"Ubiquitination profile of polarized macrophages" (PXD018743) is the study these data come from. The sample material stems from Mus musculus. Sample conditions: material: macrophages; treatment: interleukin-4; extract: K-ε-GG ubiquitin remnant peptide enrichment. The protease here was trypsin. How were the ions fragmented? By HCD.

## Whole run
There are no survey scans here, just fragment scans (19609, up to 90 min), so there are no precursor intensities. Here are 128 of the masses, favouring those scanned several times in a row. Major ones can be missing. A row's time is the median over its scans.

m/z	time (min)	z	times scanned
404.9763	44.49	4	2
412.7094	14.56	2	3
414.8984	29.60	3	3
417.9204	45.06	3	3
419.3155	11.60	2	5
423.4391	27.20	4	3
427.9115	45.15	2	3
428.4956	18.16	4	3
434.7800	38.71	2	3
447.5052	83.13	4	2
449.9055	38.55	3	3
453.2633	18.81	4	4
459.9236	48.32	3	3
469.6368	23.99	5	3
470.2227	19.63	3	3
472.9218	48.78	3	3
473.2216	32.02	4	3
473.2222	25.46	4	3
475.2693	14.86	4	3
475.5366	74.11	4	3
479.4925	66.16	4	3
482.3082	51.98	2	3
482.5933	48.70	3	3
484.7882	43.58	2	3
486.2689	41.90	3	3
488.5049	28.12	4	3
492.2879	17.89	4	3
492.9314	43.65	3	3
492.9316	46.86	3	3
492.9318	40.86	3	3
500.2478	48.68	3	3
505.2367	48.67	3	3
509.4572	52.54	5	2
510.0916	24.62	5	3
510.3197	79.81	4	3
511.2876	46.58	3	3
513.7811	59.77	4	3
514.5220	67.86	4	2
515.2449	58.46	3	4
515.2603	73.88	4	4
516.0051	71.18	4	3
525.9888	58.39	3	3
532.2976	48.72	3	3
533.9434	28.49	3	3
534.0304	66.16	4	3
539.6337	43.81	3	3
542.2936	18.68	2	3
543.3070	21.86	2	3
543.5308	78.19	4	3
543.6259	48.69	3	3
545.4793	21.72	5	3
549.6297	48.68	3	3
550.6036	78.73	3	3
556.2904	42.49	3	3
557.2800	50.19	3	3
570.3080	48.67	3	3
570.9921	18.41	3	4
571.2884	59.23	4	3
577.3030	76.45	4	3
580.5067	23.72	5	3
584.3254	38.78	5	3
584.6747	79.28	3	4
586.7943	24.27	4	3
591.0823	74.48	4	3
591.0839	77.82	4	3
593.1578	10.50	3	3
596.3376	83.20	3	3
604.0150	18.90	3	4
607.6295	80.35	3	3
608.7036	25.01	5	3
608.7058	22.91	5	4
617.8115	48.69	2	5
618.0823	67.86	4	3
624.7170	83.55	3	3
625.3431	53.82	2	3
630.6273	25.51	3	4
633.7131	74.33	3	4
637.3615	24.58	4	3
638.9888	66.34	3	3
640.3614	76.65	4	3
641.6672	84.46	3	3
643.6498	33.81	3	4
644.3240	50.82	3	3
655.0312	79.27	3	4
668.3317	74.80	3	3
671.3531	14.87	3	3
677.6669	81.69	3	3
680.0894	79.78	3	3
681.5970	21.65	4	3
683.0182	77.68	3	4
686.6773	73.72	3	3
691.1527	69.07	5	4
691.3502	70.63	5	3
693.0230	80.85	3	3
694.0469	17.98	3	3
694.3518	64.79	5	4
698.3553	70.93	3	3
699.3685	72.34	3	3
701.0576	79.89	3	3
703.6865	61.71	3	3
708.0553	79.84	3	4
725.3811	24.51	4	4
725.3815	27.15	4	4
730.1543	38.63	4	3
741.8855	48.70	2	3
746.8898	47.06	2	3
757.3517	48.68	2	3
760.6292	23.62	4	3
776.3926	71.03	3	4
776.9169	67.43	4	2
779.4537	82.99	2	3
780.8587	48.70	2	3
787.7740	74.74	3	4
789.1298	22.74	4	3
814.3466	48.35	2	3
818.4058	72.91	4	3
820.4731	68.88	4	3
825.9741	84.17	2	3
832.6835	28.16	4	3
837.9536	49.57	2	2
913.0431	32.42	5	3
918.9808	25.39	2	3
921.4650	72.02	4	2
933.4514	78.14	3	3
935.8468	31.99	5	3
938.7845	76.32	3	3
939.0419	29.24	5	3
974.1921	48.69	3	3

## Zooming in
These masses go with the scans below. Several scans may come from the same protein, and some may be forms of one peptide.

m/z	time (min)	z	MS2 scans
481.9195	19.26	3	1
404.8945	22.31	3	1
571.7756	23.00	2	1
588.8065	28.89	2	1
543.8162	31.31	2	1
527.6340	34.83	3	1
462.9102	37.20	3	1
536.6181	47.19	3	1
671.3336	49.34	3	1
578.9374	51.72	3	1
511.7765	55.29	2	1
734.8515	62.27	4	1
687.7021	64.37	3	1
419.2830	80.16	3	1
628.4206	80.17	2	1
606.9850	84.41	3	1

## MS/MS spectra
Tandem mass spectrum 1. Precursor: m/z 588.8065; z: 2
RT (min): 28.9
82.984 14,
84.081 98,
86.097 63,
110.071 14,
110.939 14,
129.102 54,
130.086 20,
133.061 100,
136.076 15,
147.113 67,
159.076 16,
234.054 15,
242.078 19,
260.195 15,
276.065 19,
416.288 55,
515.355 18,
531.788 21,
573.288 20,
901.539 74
Identified fragments:
84.081,imm K-17
901.539,y8
147.113,y1
86.097,imm L/I
416.288,y4
129.102,y1-18
130.086,y1-17
276.065,b2
515.355,y5
260.195,y2
Proposed peptide: DC(+57.02)GSK(+114.04)VGVIK, probability 99%

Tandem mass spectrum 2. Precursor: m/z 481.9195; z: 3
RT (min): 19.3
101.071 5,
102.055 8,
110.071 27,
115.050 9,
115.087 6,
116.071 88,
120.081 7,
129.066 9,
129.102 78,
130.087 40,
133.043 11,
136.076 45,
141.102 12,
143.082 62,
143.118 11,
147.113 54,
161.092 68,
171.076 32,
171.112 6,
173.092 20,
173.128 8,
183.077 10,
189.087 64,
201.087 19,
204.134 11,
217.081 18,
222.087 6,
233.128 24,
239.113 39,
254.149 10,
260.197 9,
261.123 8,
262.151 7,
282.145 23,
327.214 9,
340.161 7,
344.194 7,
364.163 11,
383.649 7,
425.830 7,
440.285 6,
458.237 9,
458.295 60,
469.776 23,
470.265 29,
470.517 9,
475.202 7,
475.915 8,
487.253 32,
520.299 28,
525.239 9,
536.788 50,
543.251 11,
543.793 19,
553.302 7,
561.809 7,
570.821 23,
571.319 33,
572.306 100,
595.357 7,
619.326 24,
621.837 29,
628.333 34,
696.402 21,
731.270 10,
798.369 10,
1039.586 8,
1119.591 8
Identified fragments:
129.102,y1-18
161.092,a2
189.087,b2
458.295,y4
147.113,y1
130.087,y1-17
628.333,y10^2+
171.076,b2-18
520.299,y8^2+
110.071,imm H
619.326,y10-18^2+
570.821,y9^2+
469.776,y7^2+
696.402,y6
260.197,y2
475.915,parent-18^3+
1039.586,y8
595.357,y5
561.809,y9-18^2+
440.285,y4-18
Proposed peptide: STDTTK(+114.04)THPTIK, probability 99%

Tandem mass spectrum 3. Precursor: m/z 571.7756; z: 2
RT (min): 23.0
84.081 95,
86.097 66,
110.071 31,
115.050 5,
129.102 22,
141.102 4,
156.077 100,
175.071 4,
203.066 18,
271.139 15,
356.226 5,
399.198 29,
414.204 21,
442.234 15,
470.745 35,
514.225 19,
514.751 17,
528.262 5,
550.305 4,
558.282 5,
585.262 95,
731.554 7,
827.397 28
Identified fragments:
156.077,y1
585.262,y6
86.097,imm L/I
470.745,y8^2+
110.071,imm H
399.198,y4
827.397,y7
414.204,y7^2+
514.225,y5
203.066,b2
558.282,b4
528.262,y9^2+
175.071,a2
Proposed peptide: SDLK(+114.04)ADSGVH, probability 99%

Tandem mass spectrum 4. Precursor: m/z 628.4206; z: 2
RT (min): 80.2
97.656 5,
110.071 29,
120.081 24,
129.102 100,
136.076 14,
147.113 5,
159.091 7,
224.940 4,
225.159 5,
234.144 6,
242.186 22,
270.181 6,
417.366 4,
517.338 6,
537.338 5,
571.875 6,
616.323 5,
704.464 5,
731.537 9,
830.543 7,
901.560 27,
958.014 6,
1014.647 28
Identified fragments:
129.102,y1-18
1014.647,y10
901.560,y9
242.186,b2
830.543,y8
517.338,y5
571.875,y11^2+
234.144,y2
225.159,b2-17
147.113,y1
Proposed peptide: LKIASLLGLLSK, probability 99%

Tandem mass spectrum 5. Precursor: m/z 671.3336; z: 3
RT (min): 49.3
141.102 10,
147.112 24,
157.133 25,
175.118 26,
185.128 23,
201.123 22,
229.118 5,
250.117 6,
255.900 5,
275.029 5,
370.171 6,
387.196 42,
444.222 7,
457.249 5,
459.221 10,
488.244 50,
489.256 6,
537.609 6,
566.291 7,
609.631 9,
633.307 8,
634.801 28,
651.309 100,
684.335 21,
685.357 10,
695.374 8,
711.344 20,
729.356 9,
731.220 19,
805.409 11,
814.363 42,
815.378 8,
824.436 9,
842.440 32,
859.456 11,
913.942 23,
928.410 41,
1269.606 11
Identified fragments:
651.309,y5
488.244,y4
387.196,y3
814.363,y6
928.410,y7
842.440,b7
175.118,y1
201.123,a2
711.344,b6-18
729.356,b6
824.436,b7-18
633.307,y5-18
566.291,b5
370.171,y3-17
229.118,b2
Proposed peptide: EVLHSYLK(+114.04)NYYTPDR, probability 99%

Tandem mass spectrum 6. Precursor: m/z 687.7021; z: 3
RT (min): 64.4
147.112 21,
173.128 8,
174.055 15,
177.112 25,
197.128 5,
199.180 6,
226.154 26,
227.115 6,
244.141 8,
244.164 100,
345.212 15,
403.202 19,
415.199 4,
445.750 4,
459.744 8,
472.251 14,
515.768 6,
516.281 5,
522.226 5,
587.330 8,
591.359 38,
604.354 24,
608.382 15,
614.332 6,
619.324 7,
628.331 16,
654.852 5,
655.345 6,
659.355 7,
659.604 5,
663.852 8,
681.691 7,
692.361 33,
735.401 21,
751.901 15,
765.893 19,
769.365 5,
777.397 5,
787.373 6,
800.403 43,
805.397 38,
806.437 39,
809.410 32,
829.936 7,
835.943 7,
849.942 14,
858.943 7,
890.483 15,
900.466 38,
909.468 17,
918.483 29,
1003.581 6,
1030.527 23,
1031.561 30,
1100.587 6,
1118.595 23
Identified fragments:
244.164,y2
800.403,b14-18^2+
806.437,y8
900.466,b7-18
805.397,b6
692.361,b12^2+
809.410,b14^2+
1031.561,b8
918.483,b7
226.154,y2-18
1118.595,b9
1030.527,y10
147.112,y1
735.401,y7
403.202,b6^2+
765.893,b13^2+
909.468,b16^2+
628.331,b10^2+
345.212,y3
890.483,a7
849.942,b15-18^2+
472.251,y9^2+
244.141,b2
587.330,b5
663.852,b11^2+
459.744,b7^2+
619.324,b10-18^2+
835.943,y15^2+
681.691,parent-18^3+
858.943,b15^2+
227.115,b2-17
1100.587,b9-18
515.768,y10^2+
777.397,a6
516.281,b8^2+
197.128,PV internal
415.199,PVW(+31.99) internal
Proposed peptide: SRFPVW(+31.99)IISHAGFSVTPK, probability 90%

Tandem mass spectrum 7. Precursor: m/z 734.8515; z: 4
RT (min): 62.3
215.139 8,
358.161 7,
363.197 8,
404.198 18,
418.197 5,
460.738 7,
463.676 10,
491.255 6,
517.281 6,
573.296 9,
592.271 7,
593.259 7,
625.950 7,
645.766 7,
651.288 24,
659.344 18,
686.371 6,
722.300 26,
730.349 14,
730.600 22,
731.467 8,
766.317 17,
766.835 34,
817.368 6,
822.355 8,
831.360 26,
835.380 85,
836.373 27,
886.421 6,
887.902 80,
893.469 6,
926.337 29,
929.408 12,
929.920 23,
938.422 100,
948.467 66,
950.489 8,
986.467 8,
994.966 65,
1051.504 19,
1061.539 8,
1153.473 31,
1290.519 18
Identified fragments:
938.422,y15^2+
835.380,b7
887.902,y14^2+
948.467,b8
994.966,y16^2+
766.835,y12^2+
1153.473,y10
926.337,y7
831.360,y13^2+
722.300,b6
651.288,y5
929.920,y15-17^2+
730.600,parent-17^4+
1051.504,y17^2+
1290.519,y11
766.317,y6
730.349,parent-18^4+
929.408,y15-18^2+
463.676,y7^2+
573.296,b10-17^2+
986.467,y16-17^2+
822.355,y13-18^2+
215.139,LT internal
363.197,y3
1061.539,b9
358.161,DEI internal
645.766,y11^2+
592.271,y14^3+
625.950,y15^3+
593.259,b5
817.368,b7-18
491.255,y4
418.197,b7^2+
Proposed peptide: FDSKDEILLTLEK(+114.04)HGGIC(+57.02)DC(+57.02)QTSR, probability 99%

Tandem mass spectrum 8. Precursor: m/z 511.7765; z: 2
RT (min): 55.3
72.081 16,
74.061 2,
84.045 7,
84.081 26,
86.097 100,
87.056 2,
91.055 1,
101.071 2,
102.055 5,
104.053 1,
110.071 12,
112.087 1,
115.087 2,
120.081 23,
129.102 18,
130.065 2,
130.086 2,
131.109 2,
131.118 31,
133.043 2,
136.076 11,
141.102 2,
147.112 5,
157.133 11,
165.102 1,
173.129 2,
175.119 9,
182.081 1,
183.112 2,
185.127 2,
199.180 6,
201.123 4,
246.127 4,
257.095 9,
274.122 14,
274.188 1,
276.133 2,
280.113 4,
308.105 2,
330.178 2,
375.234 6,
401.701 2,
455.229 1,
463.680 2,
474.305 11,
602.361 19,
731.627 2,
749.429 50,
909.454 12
Identified fragments:
86.097,imm L/I
749.429,y6
120.081,imm F
602.361,y5
72.081,imm V
274.122,b2
909.454,y7
474.305,y4
175.119,y1
84.045,imm Q-17
375.234,y3
280.113,C(+57.02)F-28 internal
246.127,a2
201.123,VT internal
133.043,imm C(cam)
308.105,C(+57.02)F internal
74.061,imm T
101.071,imm Q
276.133,FQ internal
183.112,VT-18 internal
173.129,VT-28 internal
274.188,y2
455.229,y7^2+
112.087,imm R-17
Proposed peptide: LC(+57.02)FQVTVR, probability 99%

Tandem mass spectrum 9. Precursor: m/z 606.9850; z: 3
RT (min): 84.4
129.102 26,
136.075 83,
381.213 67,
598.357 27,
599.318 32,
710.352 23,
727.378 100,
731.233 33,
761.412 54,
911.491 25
Identified fragments:
727.378,y6
136.075,imm Y
381.213,y3
761.412,b6
599.318,y5
598.357,b5
129.102,y1-18
911.491,y8
710.352,y6-17
Proposed peptide: KLQDLYM(+15.99)ALQAFSFK, probability 90%

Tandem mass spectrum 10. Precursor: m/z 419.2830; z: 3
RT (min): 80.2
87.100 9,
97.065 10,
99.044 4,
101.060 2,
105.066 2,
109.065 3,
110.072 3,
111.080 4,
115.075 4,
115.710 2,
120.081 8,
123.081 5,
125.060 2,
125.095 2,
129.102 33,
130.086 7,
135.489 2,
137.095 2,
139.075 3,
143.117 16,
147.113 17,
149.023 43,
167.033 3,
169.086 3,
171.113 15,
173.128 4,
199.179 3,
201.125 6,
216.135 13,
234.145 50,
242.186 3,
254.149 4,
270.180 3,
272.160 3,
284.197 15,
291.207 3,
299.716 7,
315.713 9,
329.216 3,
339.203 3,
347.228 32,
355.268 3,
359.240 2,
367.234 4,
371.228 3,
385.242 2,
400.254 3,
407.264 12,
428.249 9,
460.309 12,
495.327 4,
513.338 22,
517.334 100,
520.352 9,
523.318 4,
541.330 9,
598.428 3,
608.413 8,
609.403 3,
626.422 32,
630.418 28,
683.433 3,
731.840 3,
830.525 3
Same neutral mass as scan 4, at another charge and at about the same time. The peaks in common include that scan's b2, y1, y2 and y5.
Identified fragments:
517.334,y5
234.145,y2
129.102,y1-18
347.228,y3
626.422,b6
630.418,y6
513.338,b5
147.113,y1
143.117,LG-28 internal
171.113,LG internal
284.197,LLG internal
216.135,y2-18
460.309,y4
315.713,y6^2+
608.413,b6-18
130.086,y1-17
254.149,IAS-18 internal
495.327,b5-18
371.228,SLLG internal
400.254,KIAS internal
242.186,b2
598.428,a6
272.160,IAS internal
355.268,b3
329.216,y3-18
109.065,y2-17^2+
385.242,IASL internal
Proposed peptide: LKIASLLGLLSK, probability 99%

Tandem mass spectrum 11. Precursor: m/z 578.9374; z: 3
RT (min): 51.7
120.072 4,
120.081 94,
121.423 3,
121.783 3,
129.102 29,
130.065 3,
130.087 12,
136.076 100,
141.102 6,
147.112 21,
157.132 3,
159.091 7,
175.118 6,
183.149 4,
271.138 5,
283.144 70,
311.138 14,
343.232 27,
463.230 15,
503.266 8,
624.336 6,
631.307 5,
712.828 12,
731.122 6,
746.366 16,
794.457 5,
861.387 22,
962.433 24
Identified fragments:
136.076,imm Y
120.081,imm F
283.144,a2
129.102,y1-18
343.232,y3
962.433,y8
861.387,y7
147.112,y1
746.366,y6
463.230,YGK(+114.04) internal
311.138,b2
712.828,y11^2+
130.087,y1-17
503.266,y4
159.091,imm W
631.307,y10^2+
Proposed peptide: FYYGK(+114.04)TDGWC(+57.02)PVK, probability 99%

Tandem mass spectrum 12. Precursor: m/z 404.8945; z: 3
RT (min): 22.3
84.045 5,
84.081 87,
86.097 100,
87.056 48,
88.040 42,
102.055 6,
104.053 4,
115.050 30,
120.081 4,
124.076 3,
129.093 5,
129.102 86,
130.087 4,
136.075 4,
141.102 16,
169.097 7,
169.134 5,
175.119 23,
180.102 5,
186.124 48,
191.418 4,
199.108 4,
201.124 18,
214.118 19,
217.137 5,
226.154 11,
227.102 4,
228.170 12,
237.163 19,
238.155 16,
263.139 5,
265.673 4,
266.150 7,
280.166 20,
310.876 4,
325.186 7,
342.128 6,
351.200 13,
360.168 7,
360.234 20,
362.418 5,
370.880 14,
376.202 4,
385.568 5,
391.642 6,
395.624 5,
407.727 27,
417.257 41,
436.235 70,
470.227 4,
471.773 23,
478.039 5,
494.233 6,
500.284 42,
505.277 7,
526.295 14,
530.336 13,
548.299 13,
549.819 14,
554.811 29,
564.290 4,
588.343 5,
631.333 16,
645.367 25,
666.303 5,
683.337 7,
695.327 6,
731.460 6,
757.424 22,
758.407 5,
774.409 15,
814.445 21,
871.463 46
Identified fragments:
86.097,imm L/I
84.081,imm K-17
436.235,y6^2+
186.124,a2
87.056,a1
871.463,y6
88.040,imm D
500.284,y7^2+
417.257,y2
645.367,y4
175.119,y1
214.118,b2
774.409,y5
549.819,y8^2+
530.336,y3
228.170,VK internal
226.154,KP internal
683.337,b6
325.186,b3-17
342.128,PED internal
102.055,imm E
84.045,imm E-18
666.303,b6-17
470.227,KPED internal
199.108,PE-28 internal
227.102,PE internal
265.673,y3^2+
Proposed peptide: NVKPEDIK(+114.04)R, probability 99%

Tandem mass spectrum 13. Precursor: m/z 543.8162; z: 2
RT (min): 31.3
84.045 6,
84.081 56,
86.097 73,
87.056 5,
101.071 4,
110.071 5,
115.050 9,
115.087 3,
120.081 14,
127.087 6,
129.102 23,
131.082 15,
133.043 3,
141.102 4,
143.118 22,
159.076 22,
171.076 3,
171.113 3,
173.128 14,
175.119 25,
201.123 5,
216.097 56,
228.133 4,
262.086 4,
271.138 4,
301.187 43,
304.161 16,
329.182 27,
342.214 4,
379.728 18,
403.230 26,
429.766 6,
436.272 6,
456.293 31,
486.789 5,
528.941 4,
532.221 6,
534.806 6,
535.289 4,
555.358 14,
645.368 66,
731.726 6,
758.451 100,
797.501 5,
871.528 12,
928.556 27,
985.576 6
Identified fragments:
758.451,y5
86.097,imm L/I
645.368,y4
216.097,b3
301.187,a4
928.556,y7
329.182,b4
403.230,y3
175.119,y1
143.118,GI-28 internal
159.076,b2
379.728,y5^2+
304.161,y2
131.082,a2
871.528,y6
115.050,GG internal
84.045,imm E-18
985.576,y8
534.806,parent-18^2+
436.272,y6^2+
87.056,GG-28 internal
228.133,GGI internal
342.214,K(+114.04)V internal
171.113,GI internal
Proposed peptide: TGGIIK(+114.04)VER, probability 99%

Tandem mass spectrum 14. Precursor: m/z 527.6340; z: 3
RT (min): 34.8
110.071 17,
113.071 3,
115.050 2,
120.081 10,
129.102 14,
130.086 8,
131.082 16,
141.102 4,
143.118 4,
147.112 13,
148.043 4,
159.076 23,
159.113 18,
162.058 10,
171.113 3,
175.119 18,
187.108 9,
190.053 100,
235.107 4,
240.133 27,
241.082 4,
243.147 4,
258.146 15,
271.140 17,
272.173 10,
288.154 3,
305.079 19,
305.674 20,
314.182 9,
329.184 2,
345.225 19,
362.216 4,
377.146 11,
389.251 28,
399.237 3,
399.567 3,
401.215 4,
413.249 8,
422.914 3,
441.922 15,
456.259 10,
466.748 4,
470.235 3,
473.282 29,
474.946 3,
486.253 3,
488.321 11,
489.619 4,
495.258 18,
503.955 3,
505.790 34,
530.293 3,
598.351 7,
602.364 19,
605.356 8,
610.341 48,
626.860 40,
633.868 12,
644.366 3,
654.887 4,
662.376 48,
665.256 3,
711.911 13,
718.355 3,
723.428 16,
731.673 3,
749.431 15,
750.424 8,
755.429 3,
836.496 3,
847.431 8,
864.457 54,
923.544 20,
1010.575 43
Identified fragments:
610.341,y5
662.376,y11^2+
1010.575,y9
626.860,y10^2+
505.790,y9^2+
473.282,y4
240.133,b3-18
159.076,b2
305.674,y5^2+
923.544,y8
345.225,y3
175.119,y1
159.113,SV-28 internal
110.071,imm H
131.082,a2
723.428,y6
441.922,y11^3+
258.146,b3
711.911,y12^2+
456.259,y4-17
314.182,AK(+114.04) internal
187.108,SV internal
413.249,VAK(+114.04) internal
143.118,VA-28 internal
362.216,y6^2+
401.215,AK(+114.04)S internal
530.293,K(+114.04)SSL internal
503.955,y13^3+
288.154,SSL internal
171.113,VA internal
474.946,y12^3+
755.429,y13^2+
329.184,b4
Proposed peptide: ASVAK(+114.04)SSLIHQGIR, probability 99%

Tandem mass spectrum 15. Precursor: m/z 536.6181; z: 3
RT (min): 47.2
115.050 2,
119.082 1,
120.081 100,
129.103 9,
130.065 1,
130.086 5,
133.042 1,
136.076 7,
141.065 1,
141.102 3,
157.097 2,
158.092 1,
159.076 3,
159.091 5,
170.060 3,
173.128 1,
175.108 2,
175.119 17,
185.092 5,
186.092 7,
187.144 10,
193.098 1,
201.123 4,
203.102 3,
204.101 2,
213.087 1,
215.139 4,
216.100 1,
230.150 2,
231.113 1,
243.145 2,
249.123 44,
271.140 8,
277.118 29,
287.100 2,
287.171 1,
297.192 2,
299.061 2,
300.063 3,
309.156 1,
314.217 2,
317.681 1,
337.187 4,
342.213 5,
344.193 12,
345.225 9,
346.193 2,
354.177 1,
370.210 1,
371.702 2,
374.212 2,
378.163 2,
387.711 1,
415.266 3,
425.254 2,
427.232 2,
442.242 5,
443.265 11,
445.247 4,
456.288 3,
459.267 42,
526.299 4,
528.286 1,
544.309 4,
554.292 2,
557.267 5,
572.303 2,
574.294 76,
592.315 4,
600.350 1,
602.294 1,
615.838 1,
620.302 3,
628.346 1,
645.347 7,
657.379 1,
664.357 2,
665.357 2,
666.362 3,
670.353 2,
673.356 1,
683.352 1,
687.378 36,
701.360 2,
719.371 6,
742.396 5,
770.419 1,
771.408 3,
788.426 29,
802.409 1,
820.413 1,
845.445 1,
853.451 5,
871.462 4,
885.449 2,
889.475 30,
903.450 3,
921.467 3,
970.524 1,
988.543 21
Identified fragments:
120.081,imm F
574.294,y5
249.123,a2
459.267,y4
687.378,y6
889.475,y8
788.426,y7
277.118,b2
988.543,y9
175.119,y1
344.193,y6^2+
187.144,TL-28 internal
345.225,y3
719.371,b5
557.267,y5-17
442.242,y4-17
342.213,K(+114.04)V internal
185.092,TT-18 internal
201.123,VT internal
544.309,TK(+114.04)VT internal
215.139,TL internal
871.462,y8-18
203.102,TT internal
666.362,y11^2+
620.302,b4
921.467,b7
903.450,b7-18
771.408,y7-17
175.108,TT-28 internal
378.163,b3
670.353,y6-17
701.360,b5-18
572.303,ETK(+114.04)V internal
314.217,K(+114.04)V-28 internal
287.100,DNG internal
602.294,b4-18
615.838,y10^2+
158.092,y1-17
820.413,b6
770.419,y7-18
173.128,VT-28 internal
970.524,y9-18
802.409,b6-18
Proposed peptide: FETK(+114.04)VTTLDNGLR, probability 99%

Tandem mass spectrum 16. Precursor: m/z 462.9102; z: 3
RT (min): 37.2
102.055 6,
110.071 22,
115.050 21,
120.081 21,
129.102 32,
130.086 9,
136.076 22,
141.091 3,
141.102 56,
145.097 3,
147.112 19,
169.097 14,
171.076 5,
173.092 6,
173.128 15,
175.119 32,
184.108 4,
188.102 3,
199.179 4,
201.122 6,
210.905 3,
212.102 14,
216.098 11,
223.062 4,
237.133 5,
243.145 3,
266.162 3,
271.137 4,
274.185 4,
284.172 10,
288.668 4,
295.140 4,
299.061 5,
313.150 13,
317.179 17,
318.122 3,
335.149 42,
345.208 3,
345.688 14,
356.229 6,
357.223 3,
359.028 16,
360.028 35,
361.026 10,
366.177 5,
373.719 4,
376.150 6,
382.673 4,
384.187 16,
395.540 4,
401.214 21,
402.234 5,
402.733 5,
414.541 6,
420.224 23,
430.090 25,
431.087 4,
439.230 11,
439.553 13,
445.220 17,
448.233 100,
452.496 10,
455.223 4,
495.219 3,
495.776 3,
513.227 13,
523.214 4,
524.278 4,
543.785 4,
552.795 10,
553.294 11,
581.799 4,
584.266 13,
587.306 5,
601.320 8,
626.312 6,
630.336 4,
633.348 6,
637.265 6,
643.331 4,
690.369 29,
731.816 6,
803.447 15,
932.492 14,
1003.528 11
Identified fragments:
448.233,y3
141.102,a2
335.149,y2
175.119,y1
690.369,y4
384.187,b4
803.447,y5
169.097,b2
345.688,y4^2+
932.492,y6
584.266,b6
513.227,PNTAE internal
313.150,PNT internal
439.230,y10^3+
553.294,y8^2+ isotope
1003.528,y7
552.795,y8^2+
626.312,PNTAEL internal
102.055,imm E
366.177,b4-18
402.733,y5^2+ isotope
402.234,y5^2+
543.785,y8-18^2+
455.223,b5
295.140,PNT-18 internal
318.122,y2-17
Proposed peptide: APNTAELK(+114.04)IC(+57.02)R, probability 99%

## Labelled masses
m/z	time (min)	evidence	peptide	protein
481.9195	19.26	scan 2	STDTTK(+114.04)THPTIK	Rela
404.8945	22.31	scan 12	NVKPEDIK(+114.04)R	Pmpca
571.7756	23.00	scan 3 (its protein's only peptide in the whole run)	SDLK(+114.04)ADSGVH	Sap30 (rests on one peptide)
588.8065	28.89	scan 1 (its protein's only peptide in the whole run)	DC(+57.02)GSK(+114.04)VGVIK	Npc2 (rests on one peptide)
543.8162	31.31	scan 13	TGGIIK(+114.04)VER	Pmpca
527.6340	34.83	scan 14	ASVAK(+114.04)SSLIHQGIR	Cdc20
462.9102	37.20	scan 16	APNTAELK(+114.04)IC(+57.02)R	Rela
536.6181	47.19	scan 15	FETK(+114.04)VTTLDNGLR	Pmpca
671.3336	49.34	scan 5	EVLHSYLK(+114.04)NYYTPDR	Pmpca
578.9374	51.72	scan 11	FYYGK(+114.04)TDGWC(+57.02)PVK	Ldah
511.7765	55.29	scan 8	LC(+57.02)FQVTVR	Rela
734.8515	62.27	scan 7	FDSKDEILLTLEK(+114.04)HGGIC(+57.02)DC(+57.02)QTSR	Pmpca
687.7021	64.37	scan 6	SRFPVW(+31.99)IISHAGFSVTPK	Ldah
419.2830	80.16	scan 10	LKIASLLGLLSK	Ints4
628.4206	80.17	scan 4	LKIASLLGLLSK	Ints4
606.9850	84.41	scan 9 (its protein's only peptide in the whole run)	KLQDLYM(+15.99)ALQAFSFK	Dhx29 (rests on one peptide)

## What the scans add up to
- Scans 2, 8 and 16: 3 peptides of Transcription factor p65 (Rela, Q04207). These scans cover residues 51-62, 159-166 and 188-198 of its 549 residues.
- Scans 5, 7, 12, 13 and 15: 5 peptides of Mitochondrial-processing peptidase subunit alpha (Pmpca, Q9DC61). These scans cover residues 64-76, 122-145, 235-249, 293-301 and 470-478 of its 524 residues.
- Scans 6 and 11: 2 peptides of Lipid droplet-associated hydrolase (Ldah, Q8BVA5). These scans cover residues 73-90 and 266-278 of its 326 residues.